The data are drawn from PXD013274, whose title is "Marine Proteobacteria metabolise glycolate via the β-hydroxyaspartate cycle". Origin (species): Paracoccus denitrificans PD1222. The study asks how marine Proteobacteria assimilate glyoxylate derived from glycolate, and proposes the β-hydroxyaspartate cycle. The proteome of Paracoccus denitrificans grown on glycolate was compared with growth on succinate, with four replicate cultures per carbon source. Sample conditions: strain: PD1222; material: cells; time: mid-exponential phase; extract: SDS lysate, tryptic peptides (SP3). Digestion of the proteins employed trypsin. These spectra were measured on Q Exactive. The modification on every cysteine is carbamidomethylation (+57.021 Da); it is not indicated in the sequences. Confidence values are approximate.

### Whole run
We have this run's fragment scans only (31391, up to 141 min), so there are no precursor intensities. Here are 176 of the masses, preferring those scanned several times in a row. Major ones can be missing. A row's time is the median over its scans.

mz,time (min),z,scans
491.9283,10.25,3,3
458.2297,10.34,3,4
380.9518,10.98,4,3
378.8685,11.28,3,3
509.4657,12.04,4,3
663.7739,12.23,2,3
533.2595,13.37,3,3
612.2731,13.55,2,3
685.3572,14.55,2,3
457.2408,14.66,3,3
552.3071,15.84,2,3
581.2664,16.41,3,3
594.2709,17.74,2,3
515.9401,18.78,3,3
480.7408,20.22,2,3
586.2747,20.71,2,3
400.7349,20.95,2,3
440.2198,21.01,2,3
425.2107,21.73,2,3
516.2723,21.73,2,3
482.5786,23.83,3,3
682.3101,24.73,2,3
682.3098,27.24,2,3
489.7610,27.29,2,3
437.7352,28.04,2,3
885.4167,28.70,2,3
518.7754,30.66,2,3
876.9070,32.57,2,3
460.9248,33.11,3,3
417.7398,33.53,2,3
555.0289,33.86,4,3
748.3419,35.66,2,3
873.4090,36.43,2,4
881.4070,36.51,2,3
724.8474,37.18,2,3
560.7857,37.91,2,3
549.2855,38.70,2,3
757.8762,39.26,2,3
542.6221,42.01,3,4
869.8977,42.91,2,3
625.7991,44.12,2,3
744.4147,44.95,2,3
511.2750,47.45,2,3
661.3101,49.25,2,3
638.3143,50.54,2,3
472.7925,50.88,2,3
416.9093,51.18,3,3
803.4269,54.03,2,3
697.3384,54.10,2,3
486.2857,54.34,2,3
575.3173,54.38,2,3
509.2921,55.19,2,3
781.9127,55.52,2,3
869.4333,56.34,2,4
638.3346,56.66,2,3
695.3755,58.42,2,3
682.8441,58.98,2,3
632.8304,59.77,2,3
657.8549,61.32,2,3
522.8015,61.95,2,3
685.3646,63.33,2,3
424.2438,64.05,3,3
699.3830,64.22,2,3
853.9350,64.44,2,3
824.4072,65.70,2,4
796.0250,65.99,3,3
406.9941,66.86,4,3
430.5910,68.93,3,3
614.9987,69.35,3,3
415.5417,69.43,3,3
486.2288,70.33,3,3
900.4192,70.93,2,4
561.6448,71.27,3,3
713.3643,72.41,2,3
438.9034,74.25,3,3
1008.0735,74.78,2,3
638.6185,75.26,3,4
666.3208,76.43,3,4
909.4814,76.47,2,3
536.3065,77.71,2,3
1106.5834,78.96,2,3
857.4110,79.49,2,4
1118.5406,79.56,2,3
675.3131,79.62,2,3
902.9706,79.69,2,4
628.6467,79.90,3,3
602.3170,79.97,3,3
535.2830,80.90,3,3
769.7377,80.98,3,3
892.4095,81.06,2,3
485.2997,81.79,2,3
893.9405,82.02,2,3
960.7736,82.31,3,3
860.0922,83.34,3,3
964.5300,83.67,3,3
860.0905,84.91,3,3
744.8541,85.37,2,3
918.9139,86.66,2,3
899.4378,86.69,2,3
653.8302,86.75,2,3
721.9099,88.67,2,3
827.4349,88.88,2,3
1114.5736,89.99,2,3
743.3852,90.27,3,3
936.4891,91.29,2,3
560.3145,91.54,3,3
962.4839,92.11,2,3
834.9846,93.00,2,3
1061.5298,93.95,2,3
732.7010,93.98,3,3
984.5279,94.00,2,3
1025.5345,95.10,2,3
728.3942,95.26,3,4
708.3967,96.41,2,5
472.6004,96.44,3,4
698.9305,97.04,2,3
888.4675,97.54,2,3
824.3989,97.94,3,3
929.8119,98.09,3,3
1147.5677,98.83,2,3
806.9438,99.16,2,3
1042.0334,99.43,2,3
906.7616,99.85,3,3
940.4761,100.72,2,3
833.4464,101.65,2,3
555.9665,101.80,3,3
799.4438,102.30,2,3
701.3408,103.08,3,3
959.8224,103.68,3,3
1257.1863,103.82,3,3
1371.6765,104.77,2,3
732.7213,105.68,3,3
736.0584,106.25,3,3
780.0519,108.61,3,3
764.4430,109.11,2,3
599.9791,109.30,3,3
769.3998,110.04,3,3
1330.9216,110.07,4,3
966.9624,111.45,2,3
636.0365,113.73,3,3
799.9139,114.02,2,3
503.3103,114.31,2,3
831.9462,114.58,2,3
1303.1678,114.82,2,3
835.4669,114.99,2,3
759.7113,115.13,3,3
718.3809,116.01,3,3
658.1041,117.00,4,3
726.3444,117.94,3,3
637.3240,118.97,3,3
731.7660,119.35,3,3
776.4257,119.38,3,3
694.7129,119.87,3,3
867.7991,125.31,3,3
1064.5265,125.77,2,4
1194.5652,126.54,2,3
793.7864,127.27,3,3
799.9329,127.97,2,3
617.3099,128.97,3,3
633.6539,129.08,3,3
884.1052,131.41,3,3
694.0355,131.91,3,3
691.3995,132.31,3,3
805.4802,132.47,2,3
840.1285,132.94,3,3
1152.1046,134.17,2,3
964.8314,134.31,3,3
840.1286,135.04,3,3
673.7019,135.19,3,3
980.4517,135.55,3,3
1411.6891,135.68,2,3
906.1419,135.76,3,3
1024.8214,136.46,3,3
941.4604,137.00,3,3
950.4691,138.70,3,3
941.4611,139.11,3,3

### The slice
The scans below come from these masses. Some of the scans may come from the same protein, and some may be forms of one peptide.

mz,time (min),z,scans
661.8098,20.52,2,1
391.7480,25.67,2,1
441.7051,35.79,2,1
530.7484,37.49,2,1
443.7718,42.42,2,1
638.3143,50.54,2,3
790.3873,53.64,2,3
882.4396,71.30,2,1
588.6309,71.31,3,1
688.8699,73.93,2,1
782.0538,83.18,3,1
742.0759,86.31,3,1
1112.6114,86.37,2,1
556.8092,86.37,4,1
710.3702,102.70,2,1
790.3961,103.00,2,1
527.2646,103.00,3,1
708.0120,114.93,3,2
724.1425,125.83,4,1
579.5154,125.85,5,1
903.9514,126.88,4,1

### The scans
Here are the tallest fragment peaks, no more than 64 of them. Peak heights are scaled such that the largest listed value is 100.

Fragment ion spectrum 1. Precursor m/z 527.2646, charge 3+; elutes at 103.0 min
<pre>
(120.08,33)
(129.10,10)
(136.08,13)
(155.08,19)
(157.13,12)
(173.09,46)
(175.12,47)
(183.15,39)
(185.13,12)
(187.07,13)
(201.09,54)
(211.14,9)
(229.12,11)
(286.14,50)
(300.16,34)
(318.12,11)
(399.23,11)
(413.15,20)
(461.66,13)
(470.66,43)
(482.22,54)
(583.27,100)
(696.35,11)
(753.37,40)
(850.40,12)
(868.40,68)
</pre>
Ion assignments: 120.08 [immonium F]; 157.13 [int(AL-CO)]; 173.09 [a2]; 175.12 [y1]; 185.13 [int(AL)]; 187.07 [int(DA)]; 201.09 [b2]; 229.12 [int(EV)]; 286.14 [int(VDA)]; 300.16 [b3]; 318.12 [y2-NH3]; 399.23 [int(VDAL)]; 482.22 [y3]; 583.27 [y4]; 696.35 [y5]; 753.37 [y6]; 850.40 [y7-H2O]; 868.40 [y7]
Rank 1: AEVDALIDGLTFCR, probability 99%
Protein: Cysteine desulfurase (Pden_3970, A1B942)

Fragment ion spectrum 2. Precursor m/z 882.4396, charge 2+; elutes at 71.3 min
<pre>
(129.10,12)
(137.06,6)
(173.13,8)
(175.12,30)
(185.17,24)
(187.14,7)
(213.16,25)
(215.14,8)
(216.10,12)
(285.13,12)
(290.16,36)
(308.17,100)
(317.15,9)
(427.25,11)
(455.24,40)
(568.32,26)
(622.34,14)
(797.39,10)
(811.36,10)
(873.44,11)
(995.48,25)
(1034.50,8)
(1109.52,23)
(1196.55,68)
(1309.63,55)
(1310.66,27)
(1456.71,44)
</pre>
Ion assignments: 175.12 [y1]; 285.13 [int(HF)]; 290.16 [b3-H2O]; 308.17 [b3]; 427.25 [a4]; 455.24 [b4]; 568.32 [b5]; 797.39 [y13^2]; 811.36 [y6]; 873.44 [precursor-H2O^2]; 995.48 [y8]; 1109.52 [y9]; 1196.55 [y10]; 1309.63 [y11]; 1456.71 [y12]
Rank 1: GLHFLSNLATENYER, probability 99%
Protein: Cysteine desulfurase (Pden_3970, A1B942)

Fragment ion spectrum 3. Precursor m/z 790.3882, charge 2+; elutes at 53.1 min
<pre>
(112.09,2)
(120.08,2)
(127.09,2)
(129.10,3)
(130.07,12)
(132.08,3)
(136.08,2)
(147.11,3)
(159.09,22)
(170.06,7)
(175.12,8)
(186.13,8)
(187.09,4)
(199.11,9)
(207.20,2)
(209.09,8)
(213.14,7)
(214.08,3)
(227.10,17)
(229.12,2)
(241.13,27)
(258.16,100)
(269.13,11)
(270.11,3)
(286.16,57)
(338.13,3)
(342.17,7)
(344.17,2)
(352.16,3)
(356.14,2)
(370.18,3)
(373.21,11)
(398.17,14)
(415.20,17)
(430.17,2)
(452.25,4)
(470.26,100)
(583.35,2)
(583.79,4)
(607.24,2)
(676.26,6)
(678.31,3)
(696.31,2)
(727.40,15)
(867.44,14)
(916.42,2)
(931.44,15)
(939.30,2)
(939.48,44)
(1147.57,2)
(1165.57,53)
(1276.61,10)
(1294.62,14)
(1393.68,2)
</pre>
Ion assignments: 129.10 [y1-H2O]; 147.11 [y1]; 159.09 [immonium W]; 199.11 [int(EP-CO)]; 209.09 [int(EP-H2O)]; 227.10 [int(EP)]; 229.12 [int(VE)]; 258.16 [a2]; 270.11 [int(PDG)]; 286.16 [b2]; 338.13 [int(EPE-H2O)]; 356.14 [int(EPE)]; 373.21 [y3]; 415.20 [b3]; 452.25 [y4-H2O]; 470.26 [y4]; 583.35 [y5]; 727.40 [y7]; 939.48 [y9]; 1147.57 [y11-H2O]; 1165.57 [y11]; 1276.61 [y12-H2O]; 1294.62 [y12]; 1393.68 [y13]
Rank 1: WVEPEPDGSLPPEK, probability 99%
Protein: Cysteine desulfurase (Pden_3970, A1B942)

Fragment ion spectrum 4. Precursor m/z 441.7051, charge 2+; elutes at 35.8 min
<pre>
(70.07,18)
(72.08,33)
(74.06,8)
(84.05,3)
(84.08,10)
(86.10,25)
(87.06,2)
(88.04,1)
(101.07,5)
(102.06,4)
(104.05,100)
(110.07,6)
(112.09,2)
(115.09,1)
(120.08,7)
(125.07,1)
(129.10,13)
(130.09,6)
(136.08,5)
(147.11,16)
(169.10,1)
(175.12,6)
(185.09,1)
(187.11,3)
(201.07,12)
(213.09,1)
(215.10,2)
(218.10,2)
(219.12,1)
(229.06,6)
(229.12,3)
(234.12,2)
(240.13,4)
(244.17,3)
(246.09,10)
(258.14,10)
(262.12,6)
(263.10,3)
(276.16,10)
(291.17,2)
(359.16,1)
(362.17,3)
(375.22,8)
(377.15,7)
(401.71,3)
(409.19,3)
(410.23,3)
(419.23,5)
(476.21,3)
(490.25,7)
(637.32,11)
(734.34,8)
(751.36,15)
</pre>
Ion assignments: 72.08 [immonium V]; 84.05 [immonium E-H2O]; 84.08 [immonium K-NH3]; 87.06 [immonium N]; 88.04 [immonium D]; 102.06 [immonium E]; 104.05 [immonium M]; 120.08 [immonium F]; 129.10 [y1-H2O]; 130.09 [y1-NH3]; 147.11 [y1]; 187.11 [int(DV-CO)]; 215.10 [int(DV)]; 218.10 [a2]; 229.06 [b2-NH3]; 229.12 [int(VE)]; 234.12 [int(NF-CO)]; 246.09 [b2]; 258.14 [y2-H2O]; 262.12 [int(NF)]; 263.10 [int(FD)]; 276.16 [y2]; 362.17 [int(FDV)]; 375.22 [y3]; 377.15 [int(NFD)]; 476.21 [int(NFDV)]; 490.25 [y4]; 637.32 [y5]; 734.34 [y6-NH3]; 751.36 [y6]
Rank 1: MNFDVEK, probability 99%
Protein: Cysteine desulfurase (Pden_3970, A1B942)

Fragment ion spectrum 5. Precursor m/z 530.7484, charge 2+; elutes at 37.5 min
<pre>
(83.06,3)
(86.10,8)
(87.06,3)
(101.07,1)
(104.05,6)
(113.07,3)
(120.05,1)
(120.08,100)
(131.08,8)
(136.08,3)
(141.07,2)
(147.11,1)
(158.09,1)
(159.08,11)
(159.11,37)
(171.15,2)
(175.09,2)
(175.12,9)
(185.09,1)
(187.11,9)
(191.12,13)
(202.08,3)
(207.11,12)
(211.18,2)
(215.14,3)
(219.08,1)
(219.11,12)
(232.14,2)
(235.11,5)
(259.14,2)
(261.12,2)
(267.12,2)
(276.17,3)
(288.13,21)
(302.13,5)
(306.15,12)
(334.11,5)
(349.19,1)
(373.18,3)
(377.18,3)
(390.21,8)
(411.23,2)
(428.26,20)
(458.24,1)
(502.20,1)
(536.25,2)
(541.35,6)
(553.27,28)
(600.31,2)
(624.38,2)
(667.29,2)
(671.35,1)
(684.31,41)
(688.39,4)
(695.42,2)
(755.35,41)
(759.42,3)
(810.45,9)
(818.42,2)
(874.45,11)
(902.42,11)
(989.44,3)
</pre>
Ion assignments: 87.06 [immonium N]; 104.05 [immonium M]; 120.08 [immonium F]; 131.08 [a2]; 136.08 [immonium Y]; 141.07 [b2-H2O]; 158.09 [y1-NH3]; 159.08 [b2]; 175.12 [y1]; 191.12 [int(FA-CO)]; 207.11 [int(SF-CO)]; 219.11 [int(FA)]; 235.11 [int(SF)]; 259.14 [y2-NH3]; 276.17 [y2]; 288.13 [b3-H2O]; 306.15 [b3]; 349.19 [a4]; 377.18 [b4]; 390.21 [y3]; 536.25 [y4-NH3]; 553.27 [y4]; 667.29 [y5-NH3]; 684.31 [y5]; 755.35 [y6]; 902.42 [y7]
Rank 1: ASFAMYNTR, probability 99%
Protein: Cysteine desulfurase (Pden_3970, A1B942)

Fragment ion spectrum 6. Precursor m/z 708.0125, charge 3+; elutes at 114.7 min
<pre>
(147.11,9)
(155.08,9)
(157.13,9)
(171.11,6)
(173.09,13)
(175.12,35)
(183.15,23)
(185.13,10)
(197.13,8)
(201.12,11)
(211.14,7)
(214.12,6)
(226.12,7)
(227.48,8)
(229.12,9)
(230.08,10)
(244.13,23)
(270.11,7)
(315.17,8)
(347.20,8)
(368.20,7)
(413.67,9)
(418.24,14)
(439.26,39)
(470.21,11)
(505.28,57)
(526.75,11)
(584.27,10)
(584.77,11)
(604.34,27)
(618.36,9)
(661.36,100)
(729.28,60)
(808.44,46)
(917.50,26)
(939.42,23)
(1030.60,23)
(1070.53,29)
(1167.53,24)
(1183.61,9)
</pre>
Ion assignments: 155.08 [int(AT-H2O)]; 173.09 [int(AT)]; 175.12 [y1]; 183.15 [int(PL-CO)]; 201.12 [int(LD-CO)]; 211.14 [int(PL)]; 226.12 [int(GVS-H2O)]; 229.12 [int(LD)]; 244.13 [int(GVS)]; 315.17 [int(GVSA)]; 347.20 [y3]; 413.67 [b8^2]; 418.24 [y4]; 439.26 [int(PLLD)]; 470.21 [b9^2]; 505.28 [y5]; 526.75 [b10^2]; 584.27 [b11^2]; 604.34 [y6]; 661.36 [y7]; 729.28 [b7]; 808.44 [y8]; 939.42 [b9]; 1070.53 [y10]; 1167.53 [b11]; 1183.61 [y11]
Rank 1: AGTHCAMPLLDFFGVSATAR, probability 99%
Protein: Cysteine desulfurase (Pden_3970, A1B942)

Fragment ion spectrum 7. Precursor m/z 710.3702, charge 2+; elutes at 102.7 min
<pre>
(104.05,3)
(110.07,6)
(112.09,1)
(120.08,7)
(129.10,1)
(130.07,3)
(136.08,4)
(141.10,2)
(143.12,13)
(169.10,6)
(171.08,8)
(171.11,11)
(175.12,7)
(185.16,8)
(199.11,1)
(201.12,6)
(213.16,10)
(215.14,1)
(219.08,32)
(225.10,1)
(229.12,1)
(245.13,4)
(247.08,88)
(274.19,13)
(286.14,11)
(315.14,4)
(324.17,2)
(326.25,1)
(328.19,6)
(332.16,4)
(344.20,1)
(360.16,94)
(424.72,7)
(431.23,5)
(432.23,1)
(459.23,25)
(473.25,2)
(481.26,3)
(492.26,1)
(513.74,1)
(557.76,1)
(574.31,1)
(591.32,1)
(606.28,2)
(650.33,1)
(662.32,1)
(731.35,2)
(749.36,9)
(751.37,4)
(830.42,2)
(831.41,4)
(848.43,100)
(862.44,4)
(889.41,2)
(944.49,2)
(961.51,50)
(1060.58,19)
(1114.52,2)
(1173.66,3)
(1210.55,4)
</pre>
Ion assignments: 104.05 [immonium M]; 112.09 [immonium R-NH3]; 120.08 [immonium F]; 171.11 [int(PT-CO)]; 185.16 [int(LV-CO)]; 199.11 [int(PT)]; 213.16 [int(LV)]; 219.08 [a2]; 245.13 [int(ML)]; 247.08 [b2]; 274.19 [y2]; 326.25 [int(LVL)]; 332.16 [a3]; 344.20 [int(MLV)]; 360.16 [b3]; 424.72 [y7^2]; 431.23 [a4]; 459.23 [b4]; 481.26 [y8^2]; 650.33 [y5]; 731.35 [int(PTNFDR)]; 751.37 [y6]; 830.42 [y7-H2O]; 848.43 [y7]; 944.49 [y8-NH3]; 961.51 [y8]; 1060.58 [y9]; 1173.66 [y10]
Rank 1: DMLVLPTNFDRV, probability 99%
Protein: Short-chain dehydrogenase/reductase SDR (Pden_2157, A1B405)

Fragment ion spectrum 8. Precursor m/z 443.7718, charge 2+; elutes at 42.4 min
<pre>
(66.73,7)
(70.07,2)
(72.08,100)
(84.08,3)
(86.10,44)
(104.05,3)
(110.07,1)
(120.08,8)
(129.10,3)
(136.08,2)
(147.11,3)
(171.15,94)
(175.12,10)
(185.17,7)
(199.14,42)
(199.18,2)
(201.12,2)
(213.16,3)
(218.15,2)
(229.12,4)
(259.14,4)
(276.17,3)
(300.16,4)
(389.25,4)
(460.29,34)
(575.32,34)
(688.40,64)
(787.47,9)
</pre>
Ion assignments: 72.08 [immonium V]; 86.10 [immonium L/I]; 171.15 [a2]; 175.12 [y1]; 185.17 [int(VI-CO)]; 199.14 [b2]; 201.12 [int(ID-CO)]; 213.16 [int(VI)]; 229.12 [int(ID)]; 259.14 [y2-NH3]; 276.17 [y2]; 300.16 [int(IDA)]; 389.25 [y3]; 460.29 [y4]; 575.32 [y5]; 688.40 [y6]; 787.47 [y7]
Rank 1: VVIDAITR, probability 99%
Protein: Cysteine desulfurase (Pden_3970, A1B942)

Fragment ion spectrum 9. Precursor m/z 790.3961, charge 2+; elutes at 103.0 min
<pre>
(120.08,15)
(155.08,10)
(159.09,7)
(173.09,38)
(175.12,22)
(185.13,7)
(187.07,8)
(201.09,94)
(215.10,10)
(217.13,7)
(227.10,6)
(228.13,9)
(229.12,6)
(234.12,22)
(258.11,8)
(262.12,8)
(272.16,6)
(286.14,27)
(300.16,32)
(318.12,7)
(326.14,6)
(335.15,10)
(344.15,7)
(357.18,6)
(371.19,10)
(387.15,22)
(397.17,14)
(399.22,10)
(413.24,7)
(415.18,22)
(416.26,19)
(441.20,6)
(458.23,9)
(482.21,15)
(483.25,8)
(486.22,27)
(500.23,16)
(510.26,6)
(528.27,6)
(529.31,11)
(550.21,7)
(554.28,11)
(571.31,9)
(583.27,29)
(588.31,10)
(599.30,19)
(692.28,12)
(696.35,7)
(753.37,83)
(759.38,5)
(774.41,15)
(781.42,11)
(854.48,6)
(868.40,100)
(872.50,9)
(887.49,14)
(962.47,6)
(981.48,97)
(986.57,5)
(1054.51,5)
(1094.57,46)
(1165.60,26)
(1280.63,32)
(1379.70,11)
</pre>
The same neutral mass as scan 1, in a different charge state and at about the same time. Recurring here: that scan's b2, b3, y1, y3, y4, y5, y6 and y7.
Ion assignments: 120.08 [immonium F]; 173.09 [a2]; 175.12 [y1]; 185.13 [int(AL)]; 187.07 [int(DA)]; 201.09 [b2]; 215.10 [int(VD)]; 229.12 [int(EV)]; 272.16 [a3]; 286.14 [int(VDA)]; 300.16 [b3]; 318.12 [y2-NH3]; 326.14 [int(EVD-H2O)]; 335.15 [y2]; 344.15 [int(EVD)]; 397.17 [b4-H2O]; 399.22 [int(VDAL)]; 413.24 [int(DALI)]; 415.18 [b4]; 458.23 [a5]; 482.21 [y3]; 486.22 [b5]; 571.31 [a6]; 583.27 [y4]; 599.30 [b6]; 696.35 [y5]; 753.37 [y6]; 868.40 [y7]; 981.48 [y8]; 1094.57 [y9]; 1165.60 [y10]; 1280.63 [y11]; 1379.70 [y12]
Rank 1: AEVDALIDGLTFCR, probability 99%
Protein: Cysteine desulfurase (Pden_3970, A1B942)

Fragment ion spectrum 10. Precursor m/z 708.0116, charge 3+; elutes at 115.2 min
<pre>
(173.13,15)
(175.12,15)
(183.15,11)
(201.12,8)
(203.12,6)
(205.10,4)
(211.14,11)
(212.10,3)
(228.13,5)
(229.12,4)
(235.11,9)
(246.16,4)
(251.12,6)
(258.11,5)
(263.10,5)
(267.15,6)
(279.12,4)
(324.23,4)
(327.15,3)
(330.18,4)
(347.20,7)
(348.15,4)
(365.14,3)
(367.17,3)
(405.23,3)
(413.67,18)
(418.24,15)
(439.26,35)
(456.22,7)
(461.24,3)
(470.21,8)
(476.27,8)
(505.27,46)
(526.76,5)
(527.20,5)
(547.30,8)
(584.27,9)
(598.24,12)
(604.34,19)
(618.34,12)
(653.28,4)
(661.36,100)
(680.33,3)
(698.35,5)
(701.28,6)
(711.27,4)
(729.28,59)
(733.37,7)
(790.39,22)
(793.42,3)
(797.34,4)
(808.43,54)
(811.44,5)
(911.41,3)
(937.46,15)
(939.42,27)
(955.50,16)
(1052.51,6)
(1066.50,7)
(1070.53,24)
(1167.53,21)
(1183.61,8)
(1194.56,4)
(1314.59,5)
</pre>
Same precursor as scan 6. The peaks in common include scan 6's y3, y4, y5, y6, y7, y8, y10 and y11.
Ion assignments: 175.12 [y1]; 183.15 [int(PL-CO)]; 205.10 [int(FG)]; 211.14 [int(PL)]; 212.10 [b3-H2O]; 235.11 [int(DF-CO)]; 246.16 [y2]; 263.10 [int(DF)]; 324.23 [int(PLL)]; 330.18 [y3-NH3]; 347.20 [y3]; 365.14 [b7^2]; 367.17 [b4]; 413.67 [b8^2]; 418.24 [y4]; 439.26 [int(PLLD)]; 470.21 [b9^2]; 505.27 [y5]; 526.76 [b10^2]; 584.27 [b11^2]; 598.24 [b6]; 604.34 [y6]; 661.36 [y7]; 701.28 [a7]; 711.27 [b7-H2O]; 729.28 [b7]; 808.43 [y8]; 939.42 [b9]; 955.50 [y9]; 1052.51 [b10]; 1070.53 [y10]; 1167.53 [b11]; 1183.61 [y11]; 1314.59 [b12]
Rank 1: AGTHCAMPLLDFFGVSATAR, probability 99%
Protein: Cysteine desulfurase (Pden_3970, A1B942)

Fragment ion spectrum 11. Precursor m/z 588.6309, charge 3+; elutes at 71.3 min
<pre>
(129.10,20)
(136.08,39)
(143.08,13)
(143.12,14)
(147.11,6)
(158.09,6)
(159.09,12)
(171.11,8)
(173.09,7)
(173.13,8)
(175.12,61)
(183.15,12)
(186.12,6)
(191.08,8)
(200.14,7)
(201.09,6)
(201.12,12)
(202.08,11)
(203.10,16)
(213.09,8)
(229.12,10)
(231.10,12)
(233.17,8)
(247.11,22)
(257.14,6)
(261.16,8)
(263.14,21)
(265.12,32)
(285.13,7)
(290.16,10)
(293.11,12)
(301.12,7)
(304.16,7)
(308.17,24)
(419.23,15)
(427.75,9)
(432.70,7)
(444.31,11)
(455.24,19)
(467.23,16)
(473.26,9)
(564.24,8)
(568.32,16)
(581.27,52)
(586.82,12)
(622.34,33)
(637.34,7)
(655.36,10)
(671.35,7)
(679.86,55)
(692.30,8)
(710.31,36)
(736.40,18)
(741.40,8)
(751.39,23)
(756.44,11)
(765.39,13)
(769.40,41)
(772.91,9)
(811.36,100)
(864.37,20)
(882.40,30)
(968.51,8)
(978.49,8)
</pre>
Same neutral mass as scan 2, at another charge and at about the same time. The peaks in common include that scan's b3, b4, b5, y1 and y6.
Ion assignments: 136.08 [immonium Y]; 143.12 [a2]; 158.09 [y1-NH3]; 171.11 [b2]; 173.09 [int(AT)]; 173.13 [int(LS-CO)]; 175.12 [y1]; 201.12 [int(LS)]; 202.08 [int(SN)]; 203.10 [int(TE-CO)]; 213.09 [int(TE-H2O)]; 231.10 [int(TE)]; 233.17 [int(FL-CO)]; 257.14 [int(HF-CO)]; 261.16 [int(FL)]; 265.12 [int(YE-CO)]; 285.13 [int(HF)]; 290.16 [b3-H2O]; 293.11 [int(YE)]; 304.16 [y2]; 308.17 [b3]; 432.70 [y7-H2O^2]; 455.24 [b4]; 467.23 [y3]; 564.24 [y4-NH3]; 568.32 [b5]; 581.27 [y4]; 637.34 [b6-H2O]; 655.36 [b6]; 692.30 [y5-H2O]; 710.31 [y5]; 741.40 [a7]; 751.39 [b7-H2O]; 769.40 [b7]; 811.36 [y6]; 882.40 [y7]
Rank 1: GLHFLSNLATENYER, probability 99%
Protein: Cysteine desulfurase (Pden_3970, A1B942)

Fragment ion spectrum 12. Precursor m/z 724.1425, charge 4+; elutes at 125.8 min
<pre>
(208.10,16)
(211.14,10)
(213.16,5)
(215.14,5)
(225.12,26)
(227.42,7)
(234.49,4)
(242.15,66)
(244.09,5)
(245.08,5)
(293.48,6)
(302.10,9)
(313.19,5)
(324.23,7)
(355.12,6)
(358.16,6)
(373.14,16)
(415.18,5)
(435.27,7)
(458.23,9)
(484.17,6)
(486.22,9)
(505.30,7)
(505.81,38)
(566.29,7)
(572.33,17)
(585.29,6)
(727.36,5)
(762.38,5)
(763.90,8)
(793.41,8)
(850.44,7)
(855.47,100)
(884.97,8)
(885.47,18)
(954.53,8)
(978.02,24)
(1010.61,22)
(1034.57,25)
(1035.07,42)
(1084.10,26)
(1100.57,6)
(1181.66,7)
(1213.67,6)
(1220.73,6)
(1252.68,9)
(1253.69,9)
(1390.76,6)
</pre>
Ion assignments: 213.16 [int(IV)]; 225.12 [b2-NH3]; 242.15 [b2]; 244.09 [int(AGD)]; 245.08 [int(DE)]; 302.10 [int(GDE)]; 313.19 [b3]; 358.16 [int(DEI)]; 373.14 [int(AGDE)]; 415.18 [int(GDEI)]; 435.27 [y3]; 572.33 [y4]; 727.36 [b7]; 763.90 [y12^2]; 855.47 [y6]; 884.97 [y14^2]; 954.53 [y7]; 978.02 [y16^2]; 1034.57 [y17^2]; 1035.07 [y17^2 M+1]; 1084.10 [y18^2]; 1181.66 [y9]; 1252.68 [y10]; 1253.69 [y21-H2O^2]; 1390.76 [y24^2]
Rank 1: LQAGDEIVLSVLEHHANIVPWHFLR, probability 99%
Protein: Cysteine desulfurase (Pden_3970, A1B942)

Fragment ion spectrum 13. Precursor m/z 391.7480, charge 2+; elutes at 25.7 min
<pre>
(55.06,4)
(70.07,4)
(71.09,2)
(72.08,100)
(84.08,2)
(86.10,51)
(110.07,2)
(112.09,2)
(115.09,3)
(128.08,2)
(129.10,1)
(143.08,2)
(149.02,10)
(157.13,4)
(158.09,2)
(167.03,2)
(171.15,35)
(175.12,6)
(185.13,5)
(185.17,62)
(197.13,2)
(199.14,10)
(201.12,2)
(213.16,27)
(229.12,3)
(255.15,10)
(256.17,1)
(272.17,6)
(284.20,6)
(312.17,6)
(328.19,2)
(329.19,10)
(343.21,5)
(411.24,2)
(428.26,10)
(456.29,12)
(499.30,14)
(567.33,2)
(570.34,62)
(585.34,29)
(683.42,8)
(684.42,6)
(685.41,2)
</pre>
Ion assignments: 70.07 [immonium P]; 72.08 [immonium V]; 86.10 [immonium L/I]; 112.09 [immonium R-NH3]; 115.09 [int(AA-CO)]; 143.08 [int(AA)]; 157.13 [int(LA-CO)]; 158.09 [y1-NH3]; 175.12 [y1]; 185.13 [int(LA)]; 185.17 [a2]; 213.16 [b2]; 255.15 [y2-NH3]; 256.17 [int(LAA)]; 272.17 [y2]; 284.20 [b3]; 312.17 [y3-NH3]; 329.19 [y3]; 411.24 [y4-NH3]; 428.26 [y4]; 499.30 [y5]; 570.34 [y6]; 683.42 [y7]
Rank 1: VLAAVGPR, probability 99%
Protein: Cysteine desulfurase (Pden_3970, A1B942)
Looks chimeric with: VVEIAPR, charge 2, m/z 392.24; its peaks: 199.14 [b2]; 328.19 [b3]; 343.21 [y3]; 456.29 [y4]; 585.34 [y5]

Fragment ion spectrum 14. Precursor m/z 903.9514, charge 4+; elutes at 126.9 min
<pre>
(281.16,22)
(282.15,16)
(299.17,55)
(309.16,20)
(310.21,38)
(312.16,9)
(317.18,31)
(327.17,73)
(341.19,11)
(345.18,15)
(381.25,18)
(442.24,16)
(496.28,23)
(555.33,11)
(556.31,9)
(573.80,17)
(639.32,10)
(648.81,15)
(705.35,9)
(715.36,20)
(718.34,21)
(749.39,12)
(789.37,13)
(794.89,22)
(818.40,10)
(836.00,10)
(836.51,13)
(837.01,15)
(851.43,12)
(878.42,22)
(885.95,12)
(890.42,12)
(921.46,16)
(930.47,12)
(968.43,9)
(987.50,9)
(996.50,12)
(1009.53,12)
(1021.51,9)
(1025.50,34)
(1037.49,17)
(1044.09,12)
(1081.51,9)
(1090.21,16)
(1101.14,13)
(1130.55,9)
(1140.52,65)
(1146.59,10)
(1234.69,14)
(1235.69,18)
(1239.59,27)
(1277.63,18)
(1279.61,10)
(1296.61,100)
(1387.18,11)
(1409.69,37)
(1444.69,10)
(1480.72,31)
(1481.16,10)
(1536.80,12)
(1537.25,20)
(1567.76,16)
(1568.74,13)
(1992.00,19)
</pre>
Ion assignments: 310.21 [int(PVL)]; 312.16 [int(PVD)]; 317.18 [a4]; 327.17 [b4-H2O]; 341.19 [y3]; 345.18 [b4]; 381.25 [int(PVLA)]; 442.24 [y4]; 496.28 [int(PVLAD)]; 555.33 [y5]; 648.81 [y11^2]; 705.35 [y12^2]; 715.36 [y6]; 851.43 [b18-NH3^2]; 878.42 [y7]; 987.50 [y18-H2O^2]; 996.50 [y18^2]; 1025.50 [y8]; 1090.21 [y31^3]; 1130.55 [y20^2]; 1140.52 [y9]; 1239.59 [y10]; 1296.61 [y11]; 1387.18 [y26^2]; 1409.69 [y12]; 1444.69 [y27^2]; 1480.72 [y13]; 1567.76 [y14]; 1992.00 [y18]
Rank 1: GTSVPVLADGSQAAVHMPVDLSALGVDFYCITGHK, probability 99%
Protein: Cysteine desulfurase (Pden_3970, A1B942)

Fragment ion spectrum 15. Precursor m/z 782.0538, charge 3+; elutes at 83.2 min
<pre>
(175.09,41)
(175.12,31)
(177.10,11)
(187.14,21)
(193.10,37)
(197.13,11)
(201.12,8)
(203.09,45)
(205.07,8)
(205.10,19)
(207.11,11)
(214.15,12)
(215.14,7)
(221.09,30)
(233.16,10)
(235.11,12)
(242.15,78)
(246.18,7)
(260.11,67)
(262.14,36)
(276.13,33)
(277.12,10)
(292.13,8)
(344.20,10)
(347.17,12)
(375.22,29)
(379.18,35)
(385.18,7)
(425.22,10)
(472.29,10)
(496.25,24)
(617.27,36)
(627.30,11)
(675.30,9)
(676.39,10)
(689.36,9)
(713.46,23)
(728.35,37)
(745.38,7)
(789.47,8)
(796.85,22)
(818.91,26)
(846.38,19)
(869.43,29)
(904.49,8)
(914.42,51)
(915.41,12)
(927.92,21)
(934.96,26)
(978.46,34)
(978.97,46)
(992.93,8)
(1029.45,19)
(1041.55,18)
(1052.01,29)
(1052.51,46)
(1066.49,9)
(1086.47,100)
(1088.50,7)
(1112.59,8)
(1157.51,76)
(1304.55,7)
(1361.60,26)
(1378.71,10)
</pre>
Ion assignments: 214.15 [a3]; 242.15 [b3]; 262.14 [y2]; 375.22 [y3]; 676.39 [y6]; 689.36 [y13^2]; 789.47 [y7]; 818.91 [y15^2]; 869.43 [y16^2]; 904.49 [y8]; 934.96 [y17^2]; 978.46 [y18^2]; 978.97 [y18^2 M+1]; 1041.55 [y9]; 1052.01 [y19^2]; 1052.51 [y19^2 M+1]; 1112.59 [y10]
Rank 1: GAIFSMTMQGAHAHDISTILDK, probability 99%
Protein: Cysteine desulfurase (Pden_3970, A1B942)

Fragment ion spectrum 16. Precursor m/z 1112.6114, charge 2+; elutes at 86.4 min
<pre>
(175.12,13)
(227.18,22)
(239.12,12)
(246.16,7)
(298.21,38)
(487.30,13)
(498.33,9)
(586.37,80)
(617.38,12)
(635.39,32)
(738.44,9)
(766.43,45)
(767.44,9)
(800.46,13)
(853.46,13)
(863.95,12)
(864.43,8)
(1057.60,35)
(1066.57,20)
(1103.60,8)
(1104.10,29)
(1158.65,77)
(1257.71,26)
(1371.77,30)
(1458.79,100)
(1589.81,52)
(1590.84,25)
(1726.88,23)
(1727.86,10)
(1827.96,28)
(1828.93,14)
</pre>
Ion assignments: 175.12 [y1]; 227.18 [b2]; 239.12 [int(TH)]; 246.16 [y2]; 298.21 [b3]; 487.30 [y5]; 498.33 [b5]; 586.37 [y6]; 617.38 [b6-H2O]; 635.39 [b6]; 738.44 [a7]; 766.43 [b7]; 800.46 [y8]; 853.46 [b8]; 863.95 [y17^2]; 1057.60 [y11]; 1066.57 [b10]; 1103.60 [precursor-H2O^2]; 1104.10 [precursor-NH3^2]; 1158.65 [y12]; 1257.71 [y13]; 1371.77 [y14]; 1458.79 [y15]; 1589.81 [y16]; 1726.88 [y17]; 1827.96 [y18]
Rank 1: LIAVTHMSNVTGTVVDVGAIAR, probability 99%
Protein: Cysteine desulfurase (Pden_3970, A1B942)

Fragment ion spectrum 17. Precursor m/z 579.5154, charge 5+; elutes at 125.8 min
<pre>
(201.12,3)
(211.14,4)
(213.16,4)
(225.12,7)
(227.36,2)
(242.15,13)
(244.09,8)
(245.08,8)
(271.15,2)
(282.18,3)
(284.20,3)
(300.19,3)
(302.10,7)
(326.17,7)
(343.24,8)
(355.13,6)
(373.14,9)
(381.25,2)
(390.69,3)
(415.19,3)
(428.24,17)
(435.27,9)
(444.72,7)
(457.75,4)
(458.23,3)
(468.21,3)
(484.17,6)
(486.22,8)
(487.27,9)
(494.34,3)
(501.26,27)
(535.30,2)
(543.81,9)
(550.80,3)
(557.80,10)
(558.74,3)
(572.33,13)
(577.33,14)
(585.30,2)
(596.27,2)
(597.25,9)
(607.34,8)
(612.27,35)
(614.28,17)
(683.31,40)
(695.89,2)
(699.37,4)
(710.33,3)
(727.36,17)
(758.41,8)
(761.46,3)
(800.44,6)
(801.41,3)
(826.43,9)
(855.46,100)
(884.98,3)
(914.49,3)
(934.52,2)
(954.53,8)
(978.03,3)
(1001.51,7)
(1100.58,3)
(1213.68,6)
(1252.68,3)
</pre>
The same neutral mass as scan 12, in a different charge state and at about the same time. The peaks in common include that scan's b7, y3, y4, y6, y7, y10, y14^2 and y16^2.
Ion assignments: 201.12 [int(LS)]; 213.16 [int(IV)]; 225.12 [b2-NH3]; 242.15 [b2]; 244.09 [int(AGD)]; 245.08 [int(DE)]; 282.18 [int(VLS-H2O)]; 300.19 [int(VLS)]; 302.10 [int(GDE)]; 373.14 [int(AGDE)]; 415.19 [int(GDEI)]; 428.24 [y6^2]; 435.27 [y3]; 468.21 [b5-NH3]; 572.33 [y4]; 596.27 [b6-H2O]; 597.25 [b6-NH3]; 614.28 [b6]; 699.37 [a7]; 710.33 [b7-NH3]; 727.36 [b7]; 758.41 [y5]; 826.43 [b8]; 855.46 [y6]; 884.98 [y14^2]; 934.52 [y15^2]; 954.53 [y7]; 978.03 [y16^2]; 1252.68 [y10]
Rank 1: LQAGDEIVLSVLEHHANIVPWHFLR, probability 99%
Protein: Cysteine desulfurase (Pden_3970, A1B942)

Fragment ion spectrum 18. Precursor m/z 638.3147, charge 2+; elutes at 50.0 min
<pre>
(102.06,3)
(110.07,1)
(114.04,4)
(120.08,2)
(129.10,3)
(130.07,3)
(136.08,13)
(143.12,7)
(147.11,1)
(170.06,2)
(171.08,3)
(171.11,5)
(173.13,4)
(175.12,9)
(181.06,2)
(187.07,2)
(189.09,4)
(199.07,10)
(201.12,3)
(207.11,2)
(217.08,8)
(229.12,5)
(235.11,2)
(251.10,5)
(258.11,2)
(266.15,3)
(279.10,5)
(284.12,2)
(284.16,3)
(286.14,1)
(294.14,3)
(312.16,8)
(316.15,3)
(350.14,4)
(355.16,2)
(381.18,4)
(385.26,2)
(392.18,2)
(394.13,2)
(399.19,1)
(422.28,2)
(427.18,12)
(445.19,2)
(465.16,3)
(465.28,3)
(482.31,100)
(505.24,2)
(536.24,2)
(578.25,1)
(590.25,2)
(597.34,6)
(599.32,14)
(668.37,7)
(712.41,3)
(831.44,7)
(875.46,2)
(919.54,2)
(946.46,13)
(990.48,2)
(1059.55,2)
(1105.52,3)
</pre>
Ion assignments: 102.06 [a1]; 136.08 [immonium Y]; 173.13 [int(SI-CO)]; 175.12 [y1]; 187.07 [int(AD)]; 189.09 [a2]; 199.07 [b2-H2O]; 201.12 [int(SI)]; 207.11 [int(YA-CO)]; 217.08 [b2]; 229.12 [int(ID)]; 235.11 [int(YA)]; 251.10 [int(DY-CO)]; 279.10 [int(DY)]; 284.12 [int(ADP)]; 312.16 [b3-H2O]; 316.15 [int(SID)]; 350.14 [int(DYA)]; 381.18 [int(ADPP)]; 385.26 [y3]; 392.18 [int(IDY)]; 427.18 [b4-H2O]; 445.19 [b4]; 465.16 [int(DYAD)]; 465.28 [y4-NH3]; 482.31 [y4]; 590.25 [b5-H2O]; 597.34 [y5]; 668.37 [y6]; 831.44 [y7]; 946.46 [y8]; 1059.55 [y9]
Rank 1: ESIDYADPPLR, probability 99%
Protein: Cysteine desulfurase (Pden_3970, A1B942)
Looks chimeric with: AVDDYIPTPER, charge 2, m/z 638.31; its peaks: 171.11 [b2]; 286.14 [b3]; 599.32 [y5]; 875.46 [y7]; 1105.52 [y9]

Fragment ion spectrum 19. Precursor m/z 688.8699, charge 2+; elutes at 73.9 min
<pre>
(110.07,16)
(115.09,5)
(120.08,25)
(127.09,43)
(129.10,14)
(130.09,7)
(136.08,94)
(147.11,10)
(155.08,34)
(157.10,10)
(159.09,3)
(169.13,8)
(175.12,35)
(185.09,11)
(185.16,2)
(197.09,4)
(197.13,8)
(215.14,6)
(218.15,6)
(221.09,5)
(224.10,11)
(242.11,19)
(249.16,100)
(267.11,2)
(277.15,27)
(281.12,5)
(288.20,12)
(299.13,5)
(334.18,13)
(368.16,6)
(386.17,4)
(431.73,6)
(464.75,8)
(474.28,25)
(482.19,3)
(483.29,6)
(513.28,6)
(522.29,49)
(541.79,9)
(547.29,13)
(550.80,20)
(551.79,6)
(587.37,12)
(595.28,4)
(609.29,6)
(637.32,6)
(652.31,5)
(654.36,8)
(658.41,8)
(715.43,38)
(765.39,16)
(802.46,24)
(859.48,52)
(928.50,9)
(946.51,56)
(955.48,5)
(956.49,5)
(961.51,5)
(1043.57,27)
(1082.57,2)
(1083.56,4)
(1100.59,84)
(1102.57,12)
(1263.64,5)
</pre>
Ion assignments: 127.09 [int(GP-CO)]; 136.08 [immonium Y]; 155.08 [int(GP)]; 157.10 [int(PS-CO)]; 159.09 [immonium W]; 175.12 [y1]; 185.09 [int(PS)]; 221.09 [int(YG)]; 224.10 [int(GPS-H2O)]; 242.11 [int(GPS)]; 249.16 [a2]; 277.15 [b2]; 288.20 [y2]; 299.13 [int(GPSG)]; 334.18 [b3]; 386.17 [int(PSGSG)]; 464.75 [y9-H2O^2]; 474.28 [y3]; 513.28 [y10-H2O^2]; 522.29 [y10^2]; 541.79 [y11-H2O^2]; 550.80 [y11^2]; 587.37 [y4]; 658.41 [y5]; 715.43 [y6]; 802.46 [y7]; 859.48 [y8]; 928.50 [y9-H2O]; 946.51 [y9]; 1043.57 [y10]; 1082.57 [y11-H2O]; 1083.56 [y11-NH3]; 1100.59 [y11]
Rank 1: LYGPSGSGAIWIR, probability 99%
Protein: Cysteine desulfurase (Pden_3970, A1B942)

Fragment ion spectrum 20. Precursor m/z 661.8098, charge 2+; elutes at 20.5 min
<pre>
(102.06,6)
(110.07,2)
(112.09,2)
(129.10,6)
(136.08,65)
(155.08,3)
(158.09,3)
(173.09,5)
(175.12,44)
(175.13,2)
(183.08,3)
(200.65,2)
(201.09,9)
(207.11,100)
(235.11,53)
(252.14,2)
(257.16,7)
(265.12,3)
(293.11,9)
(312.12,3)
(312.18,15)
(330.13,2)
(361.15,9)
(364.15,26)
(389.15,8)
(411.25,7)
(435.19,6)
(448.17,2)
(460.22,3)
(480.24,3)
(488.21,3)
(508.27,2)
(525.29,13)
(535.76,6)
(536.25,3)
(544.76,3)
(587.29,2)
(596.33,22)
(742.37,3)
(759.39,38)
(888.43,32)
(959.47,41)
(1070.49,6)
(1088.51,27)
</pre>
Ion assignments: 102.06 [immonium E]; 110.07 [immonium H]; 112.09 [immonium R-NH3]; 136.08 [immonium Y]; 158.09 [y1-NH3]; 173.09 [int(EA-CO)]; 175.12 [y1]; 183.08 [int(EA-H2O)]; 201.09 [int(EA)]; 207.11 [a2]; 235.11 [b2]; 265.12 [int(YE-CO)]; 293.11 [int(YE)]; 312.12 [int(EAE-H2O)]; 312.18 [y2]; 330.13 [int(EAE)]; 364.15 [b3]; 411.25 [y3]; 435.19 [b4]; 480.24 [y8^2]; 508.27 [y4-NH3]; 525.29 [y4]; 535.76 [y9-H2O^2]; 536.25 [y9-NH3^2]; 544.76 [y9^2]; 596.33 [y5]; 742.37 [y6-NH3]; 759.39 [y6]; 888.43 [y7]; 959.47 [y8]; 1070.49 [y9-H2O]; 1088.51 [y9]
Rank 1: AYEAEYANVHR, probability 99%
Protein: Cysteine desulfurase (Pden_3970, A1B942)

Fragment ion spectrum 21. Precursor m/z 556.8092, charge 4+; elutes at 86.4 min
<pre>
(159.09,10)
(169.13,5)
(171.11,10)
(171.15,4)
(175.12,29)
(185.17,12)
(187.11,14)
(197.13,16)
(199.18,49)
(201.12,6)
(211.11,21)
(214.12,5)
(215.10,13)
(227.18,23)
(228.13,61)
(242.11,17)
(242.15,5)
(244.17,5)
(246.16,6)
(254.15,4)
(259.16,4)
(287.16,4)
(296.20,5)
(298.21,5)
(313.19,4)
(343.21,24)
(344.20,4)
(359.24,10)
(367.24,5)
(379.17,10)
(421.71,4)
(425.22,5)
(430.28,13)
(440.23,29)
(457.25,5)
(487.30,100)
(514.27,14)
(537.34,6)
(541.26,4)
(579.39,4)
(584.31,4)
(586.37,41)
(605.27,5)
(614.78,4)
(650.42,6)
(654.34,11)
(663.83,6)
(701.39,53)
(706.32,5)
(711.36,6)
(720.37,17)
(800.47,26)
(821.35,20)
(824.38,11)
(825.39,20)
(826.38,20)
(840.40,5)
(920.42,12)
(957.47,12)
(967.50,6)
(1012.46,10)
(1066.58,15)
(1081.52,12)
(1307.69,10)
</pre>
Same neutral mass as scan 16, in a different charge state and at about the same time. Recurring here: that scan's b2, b3, b10, y1, y2, y5, y6 and y8.
Ion assignments: 175.12 [y1]; 187.11 [int(VD-CO)]; 199.18 [a2]; 201.12 [int(VT)]; 214.12 [int(NV)]; 215.10 [int(VD)]; 227.18 [b2]; 228.13 [int(VGA)]; 242.15 [int(GAI)]; 246.16 [y2]; 298.21 [b3]; 313.19 [int(GAIA)]; 359.24 [y3]; 430.28 [y4]; 487.30 [y5]; 584.31 [b11^2]; 586.37 [y6]; 654.34 [b13-H2O^2]; 701.39 [y7]; 800.47 [y8]; 967.50 [b9]; 1066.58 [b10]; 1307.69 [b13-H2O]
Rank 1: LIAVTHMSNVTGTVVDVGAIAR, probability 99%
Protein: Cysteine desulfurase (Pden_3970, A1B942)
Looks chimeric with: LGIPVVAVVDTNCSPK, charge 3, m/z 556.97; its peaks: 171.11 [b2]; 244.17 [y2]; 579.39 [b6]; 605.27 [y5]; 650.42 [b7]; 706.32 [y6]; 821.35 [y7]; 920.42 [y8]

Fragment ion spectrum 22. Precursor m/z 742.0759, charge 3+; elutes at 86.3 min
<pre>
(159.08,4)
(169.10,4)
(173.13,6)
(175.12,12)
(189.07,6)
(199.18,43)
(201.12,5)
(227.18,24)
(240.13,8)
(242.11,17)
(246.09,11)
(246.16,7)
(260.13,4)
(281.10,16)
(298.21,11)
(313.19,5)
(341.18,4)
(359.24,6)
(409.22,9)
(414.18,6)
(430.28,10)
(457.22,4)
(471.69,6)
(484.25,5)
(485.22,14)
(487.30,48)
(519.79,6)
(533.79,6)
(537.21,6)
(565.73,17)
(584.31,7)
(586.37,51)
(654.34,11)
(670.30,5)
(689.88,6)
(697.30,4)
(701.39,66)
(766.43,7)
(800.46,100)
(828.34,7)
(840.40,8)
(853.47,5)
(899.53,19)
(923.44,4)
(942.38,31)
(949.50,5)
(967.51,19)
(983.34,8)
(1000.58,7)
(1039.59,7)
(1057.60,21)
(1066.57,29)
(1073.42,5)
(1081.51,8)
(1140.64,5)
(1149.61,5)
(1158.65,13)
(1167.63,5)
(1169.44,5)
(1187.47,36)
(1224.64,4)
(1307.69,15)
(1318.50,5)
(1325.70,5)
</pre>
Same neutral mass as scan 21, at another charge and at about the same time. Recurring here: scan 21's y1, y2, y3, y4, y5, y6, y7 and y8.
Ion assignments: 159.08 [int(TG)]; 173.13 [int(VT-CO)]; 175.12 [y1]; 199.18 [a2]; 201.12 [int(VT)]; 227.18 [b2]; 242.11 [int(TGT-H2O)]; 246.16 [y2]; 260.13 [int(TGT)]; 298.21 [b3]; 313.19 [int(GAIA)]; 359.24 [y3]; 409.22 [int(AVTH)]; 430.28 [y4]; 484.25 [b9^2]; 487.30 [y5]; 533.79 [b10^2]; 584.31 [b11^2]; 586.37 [y6]; 654.34 [b13-H2O^2]; 701.39 [y7]; 766.43 [b7]; 800.46 [y8]; 853.47 [b8]; 899.53 [y9]; 949.50 [b9-H2O]; 967.51 [b9]; 1000.58 [y10]; 1039.59 [y11-H2O]; 1057.60 [y11]; 1066.57 [b10]; 1140.64 [y12-H2O]; 1149.61 [b11-H2O]; 1158.65 [y12]; 1167.63 [b11]; 1224.64 [b12]; 1307.69 [b13-H2O]; 1325.70 [b13]
Rank 1: LIAVTHMSNVTGTVVDVGAIAR, probability 99%
Protein: Cysteine desulfurase (Pden_3970, A1B942)

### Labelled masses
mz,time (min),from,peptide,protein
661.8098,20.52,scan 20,AYEAEYANVHR,Cysteine desulfurase (A1B942)
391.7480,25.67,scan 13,VLAAVGPR,Cysteine desulfurase (A1B942)
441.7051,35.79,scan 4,MNFDVEK,Cysteine desulfurase (A1B942)
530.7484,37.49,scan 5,ASFAMYNTR,Cysteine desulfurase (A1B942)
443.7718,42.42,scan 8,VVIDAITR,Cysteine desulfurase (A1B942)
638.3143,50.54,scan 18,ESIDYADPPLR,Cysteine desulfurase (A1B942)
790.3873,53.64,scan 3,WVEPEPDGSLPPEK,Cysteine desulfurase (A1B942)
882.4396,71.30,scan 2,GLHFLSNLATENYER,Cysteine desulfurase (A1B942)
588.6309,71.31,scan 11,GLHFLSNLATENYER,Cysteine desulfurase (A1B942)
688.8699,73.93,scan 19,LYGPSGSGAIWIR,Cysteine desulfurase (A1B942)
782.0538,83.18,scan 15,GAIFSMTMQGAHAHDISTILDK,Cysteine desulfurase (A1B942)
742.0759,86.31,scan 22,LIAVTHMSNVTGTVVDVGAIAR,Cysteine desulfurase (A1B942)
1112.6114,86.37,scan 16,LIAVTHMSNVTGTVVDVGAIAR,Cysteine desulfurase (A1B942)
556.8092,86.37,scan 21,LIAVTHMSNVTGTVVDVGAIAR,Cysteine desulfurase (A1B942)
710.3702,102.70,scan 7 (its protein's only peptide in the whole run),DMLVLPTNFDRV,Short-chain dehydrogenase/reductase SDR (A1B405) (rests on one peptide)
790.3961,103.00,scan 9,AEVDALIDGLTFCR,Cysteine desulfurase (A1B942)
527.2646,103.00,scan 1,AEVDALIDGLTFCR,Cysteine desulfurase (A1B942)
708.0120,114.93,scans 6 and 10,AGTHCAMPLLDFFGVSATAR,Cysteine desulfurase (A1B942)
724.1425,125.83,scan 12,LQAGDEIVLSVLEHHANIVPWHFLR,Cysteine desulfurase (A1B942)
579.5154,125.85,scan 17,LQAGDEIVLSVLEHHANIVPWHFLR,Cysteine desulfurase (A1B942)
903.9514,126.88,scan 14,GTSVPVLADGSQAAVHMPVDLSALGVDFYCITGHK,Cysteine desulfurase (A1B942)

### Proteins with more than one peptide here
- Scans 1, 2, 3, 4, 5, 6, 8, 9, 10, 11, 12, 13, 14, 15, 16, 17, 18, 19, 20, 21 and 22: 15 peptides of Cysteine desulfurase (Pden_3970, A1B942). These scans cover residues 1-7, 38-71, 110-134, 143-164, 167-236, 259-269, 329-350 and 357-399 of its 403 residues.